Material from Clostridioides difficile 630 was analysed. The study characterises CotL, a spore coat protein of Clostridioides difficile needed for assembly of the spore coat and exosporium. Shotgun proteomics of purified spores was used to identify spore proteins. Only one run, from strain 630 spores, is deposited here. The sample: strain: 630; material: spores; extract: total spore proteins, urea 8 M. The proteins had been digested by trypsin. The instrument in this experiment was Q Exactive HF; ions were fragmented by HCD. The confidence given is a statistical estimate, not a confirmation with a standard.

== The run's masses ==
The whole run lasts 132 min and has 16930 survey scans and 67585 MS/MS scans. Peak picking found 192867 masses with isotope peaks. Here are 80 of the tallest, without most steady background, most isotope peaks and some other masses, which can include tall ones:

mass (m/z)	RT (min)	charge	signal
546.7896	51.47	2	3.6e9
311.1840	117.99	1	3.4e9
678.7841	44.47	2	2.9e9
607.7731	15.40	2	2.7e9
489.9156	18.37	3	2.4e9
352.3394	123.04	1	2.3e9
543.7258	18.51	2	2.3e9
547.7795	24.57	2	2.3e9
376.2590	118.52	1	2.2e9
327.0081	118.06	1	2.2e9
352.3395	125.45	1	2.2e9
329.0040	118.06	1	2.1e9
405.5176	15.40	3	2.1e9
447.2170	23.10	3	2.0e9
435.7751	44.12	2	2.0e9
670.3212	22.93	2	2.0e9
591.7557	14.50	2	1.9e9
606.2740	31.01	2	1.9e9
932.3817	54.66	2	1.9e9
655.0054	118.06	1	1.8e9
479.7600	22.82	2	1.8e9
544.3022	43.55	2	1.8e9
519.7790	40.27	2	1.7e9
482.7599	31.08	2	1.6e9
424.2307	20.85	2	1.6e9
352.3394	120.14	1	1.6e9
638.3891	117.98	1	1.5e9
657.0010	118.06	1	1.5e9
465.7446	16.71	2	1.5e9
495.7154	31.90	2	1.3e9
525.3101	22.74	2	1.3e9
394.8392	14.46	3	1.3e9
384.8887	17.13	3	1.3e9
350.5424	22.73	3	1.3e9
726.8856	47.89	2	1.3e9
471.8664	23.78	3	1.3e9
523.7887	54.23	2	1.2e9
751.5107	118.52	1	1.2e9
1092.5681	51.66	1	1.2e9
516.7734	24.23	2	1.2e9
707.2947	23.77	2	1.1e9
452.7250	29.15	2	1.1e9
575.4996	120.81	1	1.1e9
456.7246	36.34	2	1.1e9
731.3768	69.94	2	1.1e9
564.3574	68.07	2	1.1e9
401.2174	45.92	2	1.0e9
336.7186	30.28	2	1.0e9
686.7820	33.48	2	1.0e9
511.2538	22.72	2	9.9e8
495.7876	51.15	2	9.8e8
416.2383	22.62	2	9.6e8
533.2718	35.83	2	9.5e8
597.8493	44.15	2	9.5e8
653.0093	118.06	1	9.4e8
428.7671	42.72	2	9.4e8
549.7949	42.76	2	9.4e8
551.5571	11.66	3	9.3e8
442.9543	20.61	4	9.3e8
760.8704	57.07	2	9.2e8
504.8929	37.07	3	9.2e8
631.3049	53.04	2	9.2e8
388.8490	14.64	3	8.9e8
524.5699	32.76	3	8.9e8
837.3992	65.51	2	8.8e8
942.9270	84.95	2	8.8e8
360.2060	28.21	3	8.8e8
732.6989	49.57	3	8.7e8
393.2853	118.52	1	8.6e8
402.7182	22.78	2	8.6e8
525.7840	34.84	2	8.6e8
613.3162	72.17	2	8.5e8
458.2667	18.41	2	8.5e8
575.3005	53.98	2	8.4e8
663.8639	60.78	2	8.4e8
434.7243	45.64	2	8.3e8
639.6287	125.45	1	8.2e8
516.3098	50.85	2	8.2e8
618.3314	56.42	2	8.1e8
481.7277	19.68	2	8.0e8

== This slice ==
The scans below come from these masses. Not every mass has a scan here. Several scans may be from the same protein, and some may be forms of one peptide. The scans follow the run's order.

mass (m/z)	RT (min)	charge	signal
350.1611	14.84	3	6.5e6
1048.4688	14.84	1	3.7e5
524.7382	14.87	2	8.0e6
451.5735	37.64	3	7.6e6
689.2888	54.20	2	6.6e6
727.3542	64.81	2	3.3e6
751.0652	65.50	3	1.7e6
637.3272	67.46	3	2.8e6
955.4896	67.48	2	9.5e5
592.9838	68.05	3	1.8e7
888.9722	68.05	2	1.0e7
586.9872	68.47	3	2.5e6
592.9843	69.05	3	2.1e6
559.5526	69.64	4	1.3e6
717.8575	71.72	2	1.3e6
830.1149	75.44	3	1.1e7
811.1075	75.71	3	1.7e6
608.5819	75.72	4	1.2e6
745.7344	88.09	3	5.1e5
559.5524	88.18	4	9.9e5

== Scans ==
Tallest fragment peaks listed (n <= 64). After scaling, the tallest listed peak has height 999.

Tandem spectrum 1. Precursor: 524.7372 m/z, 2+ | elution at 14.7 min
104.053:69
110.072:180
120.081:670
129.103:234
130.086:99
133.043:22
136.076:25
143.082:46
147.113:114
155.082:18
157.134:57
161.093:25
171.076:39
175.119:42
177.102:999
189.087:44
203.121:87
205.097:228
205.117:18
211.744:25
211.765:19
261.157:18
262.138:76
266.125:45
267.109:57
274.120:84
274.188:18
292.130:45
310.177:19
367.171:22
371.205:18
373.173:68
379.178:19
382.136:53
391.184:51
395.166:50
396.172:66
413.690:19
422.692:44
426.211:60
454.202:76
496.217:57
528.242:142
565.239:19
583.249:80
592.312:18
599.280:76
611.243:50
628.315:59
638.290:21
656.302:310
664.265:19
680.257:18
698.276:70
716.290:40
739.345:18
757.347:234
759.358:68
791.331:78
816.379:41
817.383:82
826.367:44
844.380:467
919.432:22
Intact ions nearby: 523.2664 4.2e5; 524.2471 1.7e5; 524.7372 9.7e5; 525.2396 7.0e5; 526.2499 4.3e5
Peptide: GFSTGAHEDK (99%)
Peak annotations: 177.102 is a2, 120.081 is F immonium, 844.380 is y8, 656.302 is y6, 129.103 is y1-18, 757.347 is y7, 205.097 is b2, 110.072 is H immonium, 528.242 is y4, 147.113 is y1, 130.086 is y1-17, 274.120 is b3-18, 599.280 is y5, 262.138 is y2, 373.173 is y3-18, 267.109 is internal HE, 382.136 is internal HED, 391.184 is y3, 395.166 is internal GAHE, 292.130 is b3, 266.125 is internal GAH, 826.367 is y8-18, 422.692 is y8(2+), 189.087 is internal ST, 171.076 is internal ST-18, 161.093 is internal ST-28, 367.171 is internal TGAH, 638.290 is y6-18, 413.690 is y8-18(2+), 379.178 is y7(2+), 739.345 is y7-18

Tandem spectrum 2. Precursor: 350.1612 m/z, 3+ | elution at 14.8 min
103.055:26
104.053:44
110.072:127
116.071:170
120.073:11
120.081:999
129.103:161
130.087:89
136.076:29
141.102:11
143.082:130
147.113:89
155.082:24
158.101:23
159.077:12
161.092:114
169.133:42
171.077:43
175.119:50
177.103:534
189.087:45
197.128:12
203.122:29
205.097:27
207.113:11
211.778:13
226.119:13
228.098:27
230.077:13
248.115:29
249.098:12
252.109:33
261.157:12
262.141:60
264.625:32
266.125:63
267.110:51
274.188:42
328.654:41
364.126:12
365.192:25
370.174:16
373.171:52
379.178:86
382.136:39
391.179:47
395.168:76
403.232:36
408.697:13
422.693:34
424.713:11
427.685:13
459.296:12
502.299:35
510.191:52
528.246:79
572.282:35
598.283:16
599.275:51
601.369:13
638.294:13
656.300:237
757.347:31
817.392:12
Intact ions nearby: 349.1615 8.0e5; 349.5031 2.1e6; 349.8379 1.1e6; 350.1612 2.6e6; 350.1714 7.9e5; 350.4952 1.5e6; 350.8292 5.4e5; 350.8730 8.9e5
Same neutral mass as scan 1, in a different charge state and at about the same time. Shared peaks include that scan's y2, y3, y4, y5, y6, y7, y7(2+) and y8(2+).
Peptide: GFSTGAHEDK (99%)
Peak annotations: 120.081 is F immonium, 177.103 is a2, 656.300 is y6, 129.103 is y1-18, 110.072 is H immonium, 161.092 is internal ST-28, 147.113 is y1, 130.087 is y1-17, 379.178 is y7(2+), 528.246 is y4, 395.168 is internal GAHE, 266.125 is internal GAH, 262.141 is y2, 373.171 is y3-18, 599.275 is y5, 267.110 is internal HE, 391.179 is y3, 189.087 is internal ST, 171.077 is internal ST-18, 328.654 is y6(2+), 382.136 is internal HED, 422.693 is y8(2+), 264.625 is y4(2+), 757.347 is y7, 205.097 is b2, 370.174 is y7-18(2+), 638.294 is y6-18, 159.077 is internal TG, 364.126 is internal HED-18, 249.098 is internal HE-18

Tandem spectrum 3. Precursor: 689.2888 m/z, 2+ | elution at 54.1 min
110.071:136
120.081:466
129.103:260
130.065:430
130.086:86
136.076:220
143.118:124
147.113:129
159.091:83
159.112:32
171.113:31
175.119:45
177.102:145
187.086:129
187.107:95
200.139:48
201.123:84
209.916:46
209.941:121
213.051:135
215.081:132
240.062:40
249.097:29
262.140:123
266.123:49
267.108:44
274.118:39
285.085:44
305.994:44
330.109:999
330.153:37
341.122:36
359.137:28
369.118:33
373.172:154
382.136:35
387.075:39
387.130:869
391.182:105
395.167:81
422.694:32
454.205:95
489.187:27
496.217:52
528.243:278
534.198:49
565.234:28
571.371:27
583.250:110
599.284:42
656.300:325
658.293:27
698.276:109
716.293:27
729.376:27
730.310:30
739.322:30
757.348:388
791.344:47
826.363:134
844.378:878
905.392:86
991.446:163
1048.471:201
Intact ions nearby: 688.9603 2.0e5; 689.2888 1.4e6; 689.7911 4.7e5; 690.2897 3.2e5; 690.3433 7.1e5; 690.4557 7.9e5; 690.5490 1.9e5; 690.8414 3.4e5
Relative to scan 2, the neutral mass is about 329.10 Da heavier. Shared peaks include scan 2's y1, y2, y3, y4, y5, y6, y7 and y8(2+). Moved by the same mass: scan 2's b2 to 534.198 (b4 here).
Peptide: (+27.99)-WDGFSTGAHEDK (90%)
Peak annotations: 330.109 is b2, 844.378 is y8, 387.130 is b3, 120.081 is F immonium, 757.348 is y7, 656.300 is y6, 528.243 is y4, 129.103 is y1-18, 1048.471 is y10, 991.446 is y9, 373.172 is y3-18, 110.071 is H immonium, 826.363 is y8-18, 215.081 is b1, 187.086 is a1, 147.113 is y1, 262.140 is y2, 391.182 is y3, 130.086 is y1-17, 159.091 is W immonium, 395.167 is internal GAHE, 534.198 is b4, 266.123 is internal GAH, 267.108 is internal HE, 599.284 is y5, 382.136 is internal HED, 369.118 is b3-18, 422.694 is y8(2+), 249.097 is internal HE-18, 359.137 is a3

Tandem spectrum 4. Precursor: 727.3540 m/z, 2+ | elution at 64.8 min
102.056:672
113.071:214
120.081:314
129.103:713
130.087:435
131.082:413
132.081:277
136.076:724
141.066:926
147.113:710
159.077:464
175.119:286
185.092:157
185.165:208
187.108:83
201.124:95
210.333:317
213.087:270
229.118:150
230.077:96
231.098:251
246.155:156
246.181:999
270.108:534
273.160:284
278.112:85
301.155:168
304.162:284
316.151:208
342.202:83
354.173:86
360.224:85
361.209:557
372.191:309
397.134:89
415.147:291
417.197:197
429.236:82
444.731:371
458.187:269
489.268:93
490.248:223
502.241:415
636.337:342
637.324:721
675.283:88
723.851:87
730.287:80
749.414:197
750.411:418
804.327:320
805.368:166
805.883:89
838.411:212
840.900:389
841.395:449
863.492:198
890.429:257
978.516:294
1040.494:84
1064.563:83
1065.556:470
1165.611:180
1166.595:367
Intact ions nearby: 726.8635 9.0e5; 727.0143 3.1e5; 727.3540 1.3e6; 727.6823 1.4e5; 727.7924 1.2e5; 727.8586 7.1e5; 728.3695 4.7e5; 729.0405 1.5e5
Peptide: GTETSDLIFEN(+0.98)VK (98%)
Peak annotations: 246.181 is y2, 141.066 is b2-18, 637.324 is y5, 129.103 is y1-18, 147.113 is y1, 102.056 is E immonium, 361.209 is y3, 270.108 is b3-18, 1065.556 is y9, 159.077 is b2, 130.087 is y1-17, 750.411 is y6, 131.082 is a2, 1166.595 is y10, 120.081 is F immonium, 978.516 is y8, 213.087 is internal TE-18, 458.187 is b5-18, 231.098 is internal TE, 490.248 is y4, 316.151 is internal SDL, 863.492 is y7, 417.197 is internal TSDL, 229.118 is internal DL, 201.124 is internal DL-28, 342.202 is internal DLI, 429.236 is internal SDLI

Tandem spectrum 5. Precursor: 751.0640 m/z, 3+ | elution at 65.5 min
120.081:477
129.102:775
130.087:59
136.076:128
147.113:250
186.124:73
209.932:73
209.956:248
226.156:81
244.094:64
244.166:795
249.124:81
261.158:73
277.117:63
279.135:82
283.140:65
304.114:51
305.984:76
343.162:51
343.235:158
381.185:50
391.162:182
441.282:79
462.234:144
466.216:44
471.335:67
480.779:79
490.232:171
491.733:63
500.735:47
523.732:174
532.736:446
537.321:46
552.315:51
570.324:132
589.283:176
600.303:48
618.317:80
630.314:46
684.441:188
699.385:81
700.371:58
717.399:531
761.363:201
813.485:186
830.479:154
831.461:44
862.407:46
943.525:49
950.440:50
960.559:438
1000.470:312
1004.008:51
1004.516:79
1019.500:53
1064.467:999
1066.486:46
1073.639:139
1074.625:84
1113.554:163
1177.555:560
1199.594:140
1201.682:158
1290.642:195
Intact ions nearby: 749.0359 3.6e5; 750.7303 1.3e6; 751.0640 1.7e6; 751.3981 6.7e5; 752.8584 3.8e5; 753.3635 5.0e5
Peptide: M(+15.99)GIRGTETSDLIFENVKVPK with an M+1 precursor (99%)
Peak annotations: 1064.467 is b10, 244.166 is y2, 129.102 is y1-18, 1177.555 is b11, 120.081 is F immonium, 532.736 is b10(2+), 960.559 is y8, 1000.470 is b10-64, 147.113 is y1, 761.363 is b7, 1290.642 is b12, 684.441 is y6, 813.485 is y7, 391.162 is internal FEN, 589.283 is b11(2+), 523.732 is b10-18(2+), 490.232 is internal FENV, 1113.554 is b11-64, 343.235 is y3, 1073.639 is y9, 226.156 is y2-18, 249.124 is internal FE-28, 480.779 is y8(2+), 1004.516 is b18(2+) M+1, 441.282 is internal NVKV, 261.158 is internal IF, 471.335 is y4, 244.094 is internal EN, 277.117 is internal FE, 130.087 is y1-17, 304.114 is internal TSD, 343.162 is internal ENV, 1004.008 is b18(2+), 381.185 is b7(2+), 943.525 is y8-17, 862.407 is b8, 537.321 is y9(2+), 466.216 is b9-18(2+)

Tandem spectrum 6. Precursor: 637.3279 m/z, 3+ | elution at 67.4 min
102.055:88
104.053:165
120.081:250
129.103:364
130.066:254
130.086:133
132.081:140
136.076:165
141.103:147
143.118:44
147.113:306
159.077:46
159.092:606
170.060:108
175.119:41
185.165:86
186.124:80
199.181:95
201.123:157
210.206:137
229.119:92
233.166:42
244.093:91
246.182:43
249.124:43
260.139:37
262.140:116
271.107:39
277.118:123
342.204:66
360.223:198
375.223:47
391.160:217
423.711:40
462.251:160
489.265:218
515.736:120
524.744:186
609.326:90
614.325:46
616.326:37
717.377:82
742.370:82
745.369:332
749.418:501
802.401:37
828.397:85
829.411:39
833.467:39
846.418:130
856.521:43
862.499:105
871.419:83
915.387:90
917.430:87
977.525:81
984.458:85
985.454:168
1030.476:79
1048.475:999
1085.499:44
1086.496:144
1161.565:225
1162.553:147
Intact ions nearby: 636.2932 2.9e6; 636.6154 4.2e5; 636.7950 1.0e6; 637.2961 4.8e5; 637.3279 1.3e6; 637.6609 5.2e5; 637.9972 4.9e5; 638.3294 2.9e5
Peptide: MGIRGTETSDLIFENVK (99%)
Peak annotations: 1048.475 is b10, 749.418 is y6, 129.103 is y1-18, 745.369 is b7, 147.113 is y1, 120.081 is F immonium, 1161.565 is b11, 489.265 is y4, 391.160 is internal FEN, 360.223 is y3, 524.744 is b10(2+), 104.053 is M immonium, 201.123 is internal DL-28, 130.086 is y1-17, 846.418 is b8, 277.118 is internal FE, 515.736 is b10-18(2+), 862.499 is y7, 229.119 is internal DL, 244.093 is internal EN, 102.055 is E immonium, 828.397 is b8-18, 717.377 is a7, 977.525 is y8, 1030.476 is b10-18, 342.204 is internal DLI, 159.077 is internal GT, 246.182 is y2, 249.124 is internal FE-28, 423.711 is b8(2+), 616.326 is b6

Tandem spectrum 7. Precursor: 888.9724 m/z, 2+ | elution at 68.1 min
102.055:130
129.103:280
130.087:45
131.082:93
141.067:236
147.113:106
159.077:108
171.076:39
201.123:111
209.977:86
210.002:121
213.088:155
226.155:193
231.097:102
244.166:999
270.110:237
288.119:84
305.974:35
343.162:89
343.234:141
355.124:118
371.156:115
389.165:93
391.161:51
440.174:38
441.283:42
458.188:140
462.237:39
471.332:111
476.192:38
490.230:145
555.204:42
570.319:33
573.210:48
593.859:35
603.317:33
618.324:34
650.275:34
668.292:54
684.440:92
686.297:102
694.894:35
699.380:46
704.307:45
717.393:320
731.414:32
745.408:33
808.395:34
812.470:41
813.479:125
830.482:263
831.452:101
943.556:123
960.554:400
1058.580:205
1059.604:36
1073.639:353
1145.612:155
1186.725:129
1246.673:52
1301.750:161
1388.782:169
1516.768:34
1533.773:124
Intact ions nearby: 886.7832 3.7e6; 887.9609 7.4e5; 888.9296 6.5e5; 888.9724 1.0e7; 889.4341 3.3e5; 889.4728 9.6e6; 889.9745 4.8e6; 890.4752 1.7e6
Compared with scan 4, this peptide measures about 323.24 Da heavier. The peaks in common include scan 4's b2 and y1. Shifted by that mass: scan 4's y3 to 684.440 (y6 here), y4 to 813.479 (y7 here), y5 to 960.554 (y8 here), y6 to 1073.639 (y9 here), y7 to 1186.725 (y10 here).
Peptide: GTETSDLIFENVKVPK (99%)
Peak annotations: 244.166 is y2, 960.554 is y8, 1073.639 is y9, 129.103 is y1-18, 270.110 is b3-18, 141.067 is b2-18, 226.155 is y2-18, 1388.782 is y12, 1301.750 is y11, 213.088 is internal TE-18, 490.230 is internal FENV, 343.234 is y3, 458.188 is b5-18, 102.055 is E immonium, 1186.725 is y10, 813.479 is y7, 1533.773 is b14, 371.156 is b4-18, 471.332 is y4, 159.077 is b2, 147.113 is y1, 686.297 is b7-18, 231.097 is internal TE, 389.165 is b4, 131.082 is a2, 684.440 is y6, 343.162 is internal ENV, 288.119 is b3, 391.161 is internal FEN, 573.210 is b6-18, 130.087 is y1-17, 704.307 is b7, 441.283 is internal NVKV, 476.192 is b5, 593.859 is y10(2+), 694.894 is y12(2+), 1516.768 is b14-17, 745.408 is y13(2+)

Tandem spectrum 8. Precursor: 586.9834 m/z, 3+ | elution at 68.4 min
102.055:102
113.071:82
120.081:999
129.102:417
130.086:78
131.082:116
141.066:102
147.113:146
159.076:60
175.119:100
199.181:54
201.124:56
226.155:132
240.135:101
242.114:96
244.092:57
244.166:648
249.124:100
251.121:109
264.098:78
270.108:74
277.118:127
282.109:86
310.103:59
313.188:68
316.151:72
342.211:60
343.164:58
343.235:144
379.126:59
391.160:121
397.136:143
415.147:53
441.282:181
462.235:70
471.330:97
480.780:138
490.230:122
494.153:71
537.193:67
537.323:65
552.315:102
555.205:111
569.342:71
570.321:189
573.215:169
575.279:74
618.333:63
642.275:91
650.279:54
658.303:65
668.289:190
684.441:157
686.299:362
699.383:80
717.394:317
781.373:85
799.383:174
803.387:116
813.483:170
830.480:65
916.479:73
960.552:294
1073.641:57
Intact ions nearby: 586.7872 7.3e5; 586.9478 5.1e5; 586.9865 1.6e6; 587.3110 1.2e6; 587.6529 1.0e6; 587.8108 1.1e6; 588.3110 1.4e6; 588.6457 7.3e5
Compared with scan 7, the neutral mass is about 18.00 Da lighter. Shared peaks include scan 7's y1, y2, y3, y4, y6, y7, y8 and y9. Shifted by that mass: that scan's b7 to 686.299.
Peptide: GTETSD(-18.01)LIFENVKVPK (55%); or GTETS(-18.01)DLIFENVKVPK (10%); or GTE(-18.01)TSDLIFENVKVPK (10%); or GTET(-18.01)SDLIFENVKVPK (10%)
Peak annotations (first sequence): 120.081 is F immonium, 244.166 is y2, 129.102 is y1-18, 686.299 is b7, 960.552 is y8, 668.289 is b7-18, 441.282 is internal NVKV, 799.383 is b8, 813.483 is y7, 573.215 is b6, 684.441 is y6, 147.113 is y1, 343.235 is y3, 480.780 is y8(2+), 226.155 is y2-18, 277.118 is internal FE, 490.230 is internal FENV, 391.160 is internal FEN, 131.082 is a2, 555.205 is b6-18, 141.066 is b2-18, 102.055 is E immonium, 249.124 is internal FE-28, 471.330 is y4, 781.373 is b8-18, 130.086 is y1-17, 270.108 is b3-18, 537.323 is y9(2+), 658.303 is a7, 159.076 is b2, 343.164 is internal ENV, 244.092 is internal EN, 1073.641 is y9, 415.147 is internal ETSD(-18.01)

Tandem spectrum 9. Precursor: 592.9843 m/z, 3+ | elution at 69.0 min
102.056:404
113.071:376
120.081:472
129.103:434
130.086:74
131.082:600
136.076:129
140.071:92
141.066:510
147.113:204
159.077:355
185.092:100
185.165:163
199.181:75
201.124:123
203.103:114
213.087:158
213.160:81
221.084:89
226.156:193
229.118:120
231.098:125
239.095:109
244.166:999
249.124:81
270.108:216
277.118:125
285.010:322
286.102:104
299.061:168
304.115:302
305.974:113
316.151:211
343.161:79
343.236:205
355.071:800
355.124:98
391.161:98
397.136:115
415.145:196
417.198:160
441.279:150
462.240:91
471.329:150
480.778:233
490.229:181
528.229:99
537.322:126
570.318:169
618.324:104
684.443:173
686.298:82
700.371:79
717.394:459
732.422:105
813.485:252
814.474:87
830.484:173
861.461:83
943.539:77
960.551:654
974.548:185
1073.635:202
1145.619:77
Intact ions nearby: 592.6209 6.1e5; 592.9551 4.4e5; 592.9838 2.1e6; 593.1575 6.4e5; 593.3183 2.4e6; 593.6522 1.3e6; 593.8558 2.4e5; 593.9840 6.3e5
The same neutral mass as scan 7, in a different charge state. The peaks in common include that scan's y1, y2, y3, y4, y6, y7, y8 and y9.
Peptide: GTETSDLIFENVKVPK (99%)
Peak annotations: 244.166 is y2, 960.551 is y8, 131.082 is a2, 141.066 is b2-18, 120.081 is F immonium, 129.103 is y1-18, 102.056 is E immonium, 159.077 is b2, 304.115 is internal TSD, 813.485 is y7, 480.778 is y8(2+), 270.108 is b3-18, 316.151 is internal SDL, 343.236 is y3, 147.113 is y1, 1073.635 is y9, 226.156 is y2-18, 490.229 is internal FENV, 684.443 is y6, 417.198 is internal TSDL, 213.087 is internal TE-18, 441.279 is internal NVKV, 471.329 is y4, 537.322 is y9(2+), 277.118 is internal FE, 231.098 is internal TE, 201.124 is internal DL-28, 229.118 is internal DL, 203.103 is internal TE-28, 286.102 is internal TSD-18, 391.161 is internal FEN, 686.298 is b7-18, 249.124 is internal FE-28, 343.161 is internal ENV, 130.086 is y1-17

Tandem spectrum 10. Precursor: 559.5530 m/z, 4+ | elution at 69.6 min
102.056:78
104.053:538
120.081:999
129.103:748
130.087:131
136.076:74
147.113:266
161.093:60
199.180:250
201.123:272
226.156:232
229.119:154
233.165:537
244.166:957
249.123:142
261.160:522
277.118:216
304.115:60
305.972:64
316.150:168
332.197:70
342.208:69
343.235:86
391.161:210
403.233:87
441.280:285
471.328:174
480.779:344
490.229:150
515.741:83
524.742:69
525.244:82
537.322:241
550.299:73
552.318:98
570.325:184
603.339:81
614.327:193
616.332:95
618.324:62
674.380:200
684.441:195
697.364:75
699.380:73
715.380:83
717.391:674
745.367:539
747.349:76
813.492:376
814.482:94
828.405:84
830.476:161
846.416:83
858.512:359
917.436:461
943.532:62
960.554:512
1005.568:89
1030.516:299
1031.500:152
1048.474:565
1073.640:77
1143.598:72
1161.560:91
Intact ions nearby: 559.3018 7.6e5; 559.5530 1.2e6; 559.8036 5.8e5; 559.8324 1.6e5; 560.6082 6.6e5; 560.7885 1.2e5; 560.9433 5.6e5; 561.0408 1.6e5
Peptide: MGIRGTETSDLIFENVKVPK with an M+1 precursor (99%)
Peak annotations: 120.081 is F immonium, 244.166 is y2, 129.103 is y1-18, 1048.474 is b10, 745.367 is b7, 104.053 is M immonium, 233.165 is internal IF-28, 261.160 is internal IF, 960.554 is y8, 813.492 is y7, 480.779 is y8(2+), 441.280 is internal NVKV, 201.123 is internal DL-28, 147.113 is y1, 537.322 is y9(2+), 226.156 is y2-18, 277.118 is internal FE, 391.161 is internal FEN, 684.441 is y6, 471.328 is y4, 316.150 is internal SDL, 229.119 is internal DL, 490.229 is internal FENV, 249.123 is internal FE-28, 130.087 is y1-17, 1161.560 is b11, 343.235 is y3, 828.405 is b8-18, 846.416 is b8, 515.741 is b10-18(2+), 525.244 is b10(2+) M+1, 102.056 is E immonium, 1073.640 is y9, 524.742 is b10(2+), 943.532 is y8-17, 304.115 is internal TSD

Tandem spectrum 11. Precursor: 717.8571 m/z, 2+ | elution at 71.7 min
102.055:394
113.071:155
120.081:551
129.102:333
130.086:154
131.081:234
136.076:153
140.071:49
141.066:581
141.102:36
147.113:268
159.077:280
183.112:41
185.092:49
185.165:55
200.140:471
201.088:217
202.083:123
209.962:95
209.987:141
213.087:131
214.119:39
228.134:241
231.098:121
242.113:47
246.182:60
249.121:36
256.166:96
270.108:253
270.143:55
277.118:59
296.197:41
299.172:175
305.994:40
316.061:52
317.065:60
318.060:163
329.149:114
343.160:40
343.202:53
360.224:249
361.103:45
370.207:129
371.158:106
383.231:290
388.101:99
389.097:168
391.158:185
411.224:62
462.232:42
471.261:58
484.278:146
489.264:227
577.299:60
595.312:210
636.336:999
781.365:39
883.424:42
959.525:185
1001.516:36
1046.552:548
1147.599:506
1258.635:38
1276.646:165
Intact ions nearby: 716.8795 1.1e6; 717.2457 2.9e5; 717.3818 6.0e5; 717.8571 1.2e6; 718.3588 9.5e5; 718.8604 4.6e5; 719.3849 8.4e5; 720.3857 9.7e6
Relative to scan 4, the neutral mass is about 18.99 Da lighter. Recurring here: that scan's b2, y1 and y2. Moved by the same mass: scan 4's y8 to 959.525, y9 to 1046.552, y10 to 1147.599.
Peptide: GTETSD(-18.01)LIFENVK (85%)
Peak annotations: 636.336 is y5, 141.066 is b2-18, 120.081 is F immonium, 1046.552 is y9, 1147.599 is y10, 102.055 is E immonium, 129.102 is y1-18, 159.077 is b2, 147.113 is y1, 270.108 is b3-18, 360.224 is y3, 131.081 is a2, 489.264 is y4, 959.525 is y8, 1276.646 is y11, 130.086 is y1-17, 213.087 is internal TE-18, 231.098 is internal TE, 371.158 is b4-18, 411.224 is internal SD(-18.01)LI, 246.182 is y2, 277.118 is internal FE, 471.261 is y4-18, 343.202 is y3-17, 343.160 is internal ENV, 781.365 is b8-18, 214.119 is internal NV, 1258.635 is y11-18, 249.121 is internal FE-28

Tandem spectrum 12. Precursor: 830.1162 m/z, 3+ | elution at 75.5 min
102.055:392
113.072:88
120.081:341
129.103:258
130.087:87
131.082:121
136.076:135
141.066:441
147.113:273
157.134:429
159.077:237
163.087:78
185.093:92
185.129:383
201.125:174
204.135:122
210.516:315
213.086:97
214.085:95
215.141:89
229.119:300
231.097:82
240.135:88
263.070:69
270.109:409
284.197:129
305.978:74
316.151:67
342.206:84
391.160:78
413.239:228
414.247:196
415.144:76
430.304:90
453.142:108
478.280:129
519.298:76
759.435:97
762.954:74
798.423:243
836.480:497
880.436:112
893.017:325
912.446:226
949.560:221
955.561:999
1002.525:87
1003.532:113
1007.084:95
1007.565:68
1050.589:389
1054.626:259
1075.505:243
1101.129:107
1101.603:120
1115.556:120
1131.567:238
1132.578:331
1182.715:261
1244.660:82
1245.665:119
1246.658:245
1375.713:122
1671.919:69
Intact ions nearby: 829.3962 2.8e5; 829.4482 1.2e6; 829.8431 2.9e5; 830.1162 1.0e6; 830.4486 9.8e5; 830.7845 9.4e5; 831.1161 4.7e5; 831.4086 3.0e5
Compared with scan 9, the neutral mass is about 711.40 Da heavier. Recurring here: that scan's b2 and y1. Shifted by that mass, divided by the ion's charge: scan 9's y2 to 955.561 (y8 here), y3 to 1054.626 (y9 here), y4 to 1182.715 (y10 here), y8(2+) to 836.480 (y14(2+) here), y9(2+) to 893.017 (y15(2+) here).
Peptide: GTETSDLIFENVKVPK(+57.02)ENLLGK (60%); or GTETSDLIFENVKVPKE(+57.02)NLLGK (15%)
Peak annotations (first sequence): 955.561 is y8, 836.480 is y14(2+), 141.066 is b2-18, 270.109 is b3-18, 102.055 is E immonium, 1050.589 is y18(2+), 120.081 is F immonium, 893.017 is y15(2+), 229.119 is internal DL, 147.113 is y1, 1182.715 is y10, 1054.626 is y9, 129.103 is y1-18, 1075.505 is b10-18, 159.077 is b2, 949.560 is y16(2+), 201.125 is internal DL-28, 478.280 is y8(2+), 284.197 is internal LLG, 204.135 is y2, 131.082 is a2, 1101.129 is y19(2+), 213.086 is internal TE-18, 1007.084 is y17(2+), 430.304 is y4, 130.087 is y1-17, 342.206 is internal DLI, 231.097 is internal TE, 391.160 is internal FEN, 519.298 is y9-17(2+), 762.954 is y13(2+), 316.151 is internal SDL

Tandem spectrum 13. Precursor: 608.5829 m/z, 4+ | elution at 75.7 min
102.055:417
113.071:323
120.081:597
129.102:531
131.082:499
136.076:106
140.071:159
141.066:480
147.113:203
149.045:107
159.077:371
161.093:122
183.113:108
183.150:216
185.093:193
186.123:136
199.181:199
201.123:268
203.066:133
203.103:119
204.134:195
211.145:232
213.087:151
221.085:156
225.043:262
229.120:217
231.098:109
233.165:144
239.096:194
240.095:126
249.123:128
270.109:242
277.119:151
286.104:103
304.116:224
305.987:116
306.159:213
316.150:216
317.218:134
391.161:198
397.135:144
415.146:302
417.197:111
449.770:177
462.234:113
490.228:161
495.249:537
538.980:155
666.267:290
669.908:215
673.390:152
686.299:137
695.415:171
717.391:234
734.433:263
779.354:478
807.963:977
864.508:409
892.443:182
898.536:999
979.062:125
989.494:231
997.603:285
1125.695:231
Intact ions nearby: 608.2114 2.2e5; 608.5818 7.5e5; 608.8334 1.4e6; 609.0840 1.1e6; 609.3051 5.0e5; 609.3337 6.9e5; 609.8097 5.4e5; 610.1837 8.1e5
Against scan 9, this peptide measures about 654.37 Da heavier. The peaks in common include scan 9's b2 and y1. Moved by the same mass, divided by the ion's charge: scan 9's y2 to 898.536 (y8 here), y3 to 997.603 (y9 here), y4 to 1125.695 (y10 here), y8(2+) to 807.963 (y14(2+) here), y9(2+) to 864.508 (y15(2+) here).
Peptide: GTETSDLIFENVKVPKENLLGK (99%)
Peak annotations: 898.536 is y8, 807.963 is y14(2+), 120.081 is F immonium, 129.102 is y1-18, 131.082 is a2, 141.066 is b2-18, 102.055 is E immonium, 864.508 is y15(2+), 159.077 is b2, 997.603 is y9, 734.433 is y13(2+), 270.109 is b3-18, 1125.695 is y10, 304.116 is internal TSD, 316.150 is internal SDL, 669.908 is y12(2+), 147.113 is y1, 391.161 is internal FEN, 204.134 is y2, 449.770 is y8(2+), 490.228 is internal FENV, 538.980 is y14(3+), 673.390 is y6, 277.119 is internal FE, 213.087 is internal TE-18, 686.299 is b7-18, 186.123 is y2-18, 317.218 is y3, 203.066 is internal SD, 249.123 is internal FE-28, 203.103 is internal TE-28, 417.197 is internal TSDL, 231.098 is internal TE, 286.104 is internal TSD-18
Further peaks fit a co-eluting peptide: LDPLLNMDMR (2+), giving 229.120 is b2, 306.159 is y2, 666.267 is y5, 779.354 is y6, 892.443 is y7, 989.494 is y8

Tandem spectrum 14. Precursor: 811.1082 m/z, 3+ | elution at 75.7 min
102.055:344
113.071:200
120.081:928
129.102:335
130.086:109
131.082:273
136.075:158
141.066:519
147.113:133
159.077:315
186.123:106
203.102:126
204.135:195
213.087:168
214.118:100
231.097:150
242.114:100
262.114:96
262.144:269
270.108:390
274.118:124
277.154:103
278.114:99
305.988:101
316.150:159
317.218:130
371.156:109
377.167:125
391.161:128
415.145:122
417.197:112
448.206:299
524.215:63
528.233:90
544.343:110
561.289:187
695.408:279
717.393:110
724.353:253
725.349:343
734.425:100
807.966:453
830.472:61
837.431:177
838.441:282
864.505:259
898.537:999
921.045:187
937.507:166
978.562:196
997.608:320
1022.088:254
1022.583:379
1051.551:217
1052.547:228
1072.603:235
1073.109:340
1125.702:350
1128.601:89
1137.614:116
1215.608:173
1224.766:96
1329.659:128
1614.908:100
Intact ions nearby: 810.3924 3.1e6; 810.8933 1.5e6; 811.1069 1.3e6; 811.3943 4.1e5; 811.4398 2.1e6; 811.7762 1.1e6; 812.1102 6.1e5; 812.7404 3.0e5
The same neutral mass as scan 13, at another charge and at about the same time. Recurring here: that scan's y2, y3, y8, y9, y10, y13(2+), y14(2+) and y15(2+).
Peptide: GTETSDLIFENVKVPKENLLGK (99%)
Peak annotations: 898.537 is y8, 120.081 is F immonium, 141.066 is b2-18, 807.966 is y14(2+), 270.108 is b3-18, 1022.583 is y18(2+) M+1, 1125.702 is y10, 102.055 is E immonium, 1073.109 is y19(2+) M+1, 129.102 is y1-18, 997.608 is y9, 159.077 is b2, 695.408 is internal PKENLL, 131.082 is a2, 864.505 is y15(2+), 1022.088 is y18(2+), 1072.603 is y19(2+), 978.562 is y17(2+), 204.135 is y2, 921.045 is y16(2+), 213.087 is internal TE-18, 316.150 is internal SDL, 231.097 is internal TE, 147.113 is y1, 317.218 is y3, 391.161 is internal FEN, 203.102 is internal TE-28, 417.197 is internal TSDL, 544.343 is y5, 371.156 is b4-18, 130.086 is y1-17, 186.123 is y2-18, 214.118 is internal NV, 734.425 is y13(2+), 1614.908 is y14, 1224.766 is y11, 1128.601 is y20-17(2+)
Further peaks fit a co-eluting peptide: GSFNYNVIYIADDK (2+), giving 377.167 is y3, 448.206 is y4, 561.289 is y5, 724.353 is y6, 837.431 is y7

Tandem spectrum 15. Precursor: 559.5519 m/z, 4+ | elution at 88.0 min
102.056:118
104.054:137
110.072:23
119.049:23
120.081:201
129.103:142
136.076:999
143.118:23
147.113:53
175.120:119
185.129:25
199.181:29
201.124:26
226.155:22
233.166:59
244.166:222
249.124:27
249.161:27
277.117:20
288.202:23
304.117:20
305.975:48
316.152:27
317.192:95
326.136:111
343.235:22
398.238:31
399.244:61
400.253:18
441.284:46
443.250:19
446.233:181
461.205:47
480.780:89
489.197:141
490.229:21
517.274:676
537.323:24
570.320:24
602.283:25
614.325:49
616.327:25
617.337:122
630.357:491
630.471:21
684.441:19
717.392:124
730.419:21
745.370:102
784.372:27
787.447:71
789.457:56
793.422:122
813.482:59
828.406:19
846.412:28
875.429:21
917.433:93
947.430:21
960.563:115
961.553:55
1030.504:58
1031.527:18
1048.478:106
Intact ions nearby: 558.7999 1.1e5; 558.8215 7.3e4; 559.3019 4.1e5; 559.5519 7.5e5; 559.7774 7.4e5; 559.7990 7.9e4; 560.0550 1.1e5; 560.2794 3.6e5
Peptide: MGIRGTETSDLIFENVKVPK with an M+1 precursor (99%)
Peak annotations: 244.166 is y2, 120.081 is F immonium, 129.103 is y1-18, 104.054 is M immonium, 102.056 is E immonium, 960.563 is y8, 1048.478 is b10, 745.370 is b7, 480.780 is y8(2+), 813.482 is y7, 147.113 is y1, 441.284 is internal NVKV, 398.238 is y7-18(2+), 846.412 is b8, 316.152 is internal SDL, 616.327 is b6, 537.323 is y9(2+), 343.235 is y3, 226.155 is y2-18, 490.229 is internal FENV, 304.117 is internal TSD, 828.406 is b8-18, 684.441 is y6

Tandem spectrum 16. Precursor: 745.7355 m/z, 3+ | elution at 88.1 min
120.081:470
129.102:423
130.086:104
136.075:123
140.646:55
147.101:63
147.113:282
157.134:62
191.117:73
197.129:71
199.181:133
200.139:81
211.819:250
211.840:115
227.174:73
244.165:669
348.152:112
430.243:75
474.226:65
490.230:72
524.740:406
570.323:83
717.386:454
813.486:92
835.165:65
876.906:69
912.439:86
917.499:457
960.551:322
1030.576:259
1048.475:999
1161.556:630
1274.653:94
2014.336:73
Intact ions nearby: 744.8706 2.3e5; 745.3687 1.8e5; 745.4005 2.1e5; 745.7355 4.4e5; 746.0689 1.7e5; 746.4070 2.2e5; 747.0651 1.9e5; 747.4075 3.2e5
Peptide: MGIRGTETSDLIFENVKVPK with an M+1 precursor (90%)
Peak annotations: 1048.475 is b10, 244.165 is y2, 1161.556 is b11, 120.081 is F immonium, 129.102 is y1-18, 524.740 is b10(2+), 960.551 is y8, 147.113 is y1, 199.181 is internal LI-28, 130.086 is y1-17, 1274.653 is b12, 813.486 is y7, 227.174 is internal LI, 490.230 is internal FENV, 197.129 is internal VP

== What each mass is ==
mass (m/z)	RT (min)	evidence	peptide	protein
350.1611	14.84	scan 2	GFSTGAHEDK	acdB
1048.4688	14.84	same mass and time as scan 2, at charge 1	GFSTGAHEDK	acdB
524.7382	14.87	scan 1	GFSTGAHEDK	acdB
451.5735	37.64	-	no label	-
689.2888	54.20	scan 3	(+27.99)-WDGFSTGAHEDK	acdB
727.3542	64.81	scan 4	GTETSDLIFEN(+0.98)VK	acdB
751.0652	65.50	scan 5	M(+15.99)GIRGTETSDLIFENVKVPK with an M+1 precursor	acdB
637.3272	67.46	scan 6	MGIRGTETSDLIFENVK	acdB
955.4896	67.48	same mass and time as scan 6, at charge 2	MGIRGTETSDLIFENVK	acdB
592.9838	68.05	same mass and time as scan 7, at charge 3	GTETSDLIFENVKVPK	acdB
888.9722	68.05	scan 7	GTETSDLIFENVKVPK	acdB
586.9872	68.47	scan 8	GTETSD(-18.01)LIFENVKVPK (site uncertain)	acdB
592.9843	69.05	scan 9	GTETSDLIFENVKVPK	acdB
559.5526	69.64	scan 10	MGIRGTETSDLIFENVKVPK with an M+1 precursor	acdB
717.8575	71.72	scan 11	GTETSD(-18.01)LIFENVK	acdB
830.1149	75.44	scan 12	GTETSDLIFENVKVPK(+57.02)ENLLGK (uncertain)	acdB, if the peptide is right
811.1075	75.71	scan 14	GTETSDLIFENVKVPKENLLGK	acdB
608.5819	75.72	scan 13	GTETSDLIFENVKVPKENLLGK	acdB
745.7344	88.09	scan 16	MGIRGTETSDLIFENVKVPK with an M+1 precursor	acdB
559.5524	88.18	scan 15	MGIRGTETSDLIFENVKVPK with an M+1 precursor	acdB

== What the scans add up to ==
- Scans 1, 2, 3, 4, 5, 6, 7, 8, 9, 10, 11, 13, 14, 15 and 16: 7 peptides of Acyl-CoA dehydrogenase, short-chain specific (acdB, Q188I5). These scans cover residues 188-225 of its 377 residues. Scan 12 may belong here too.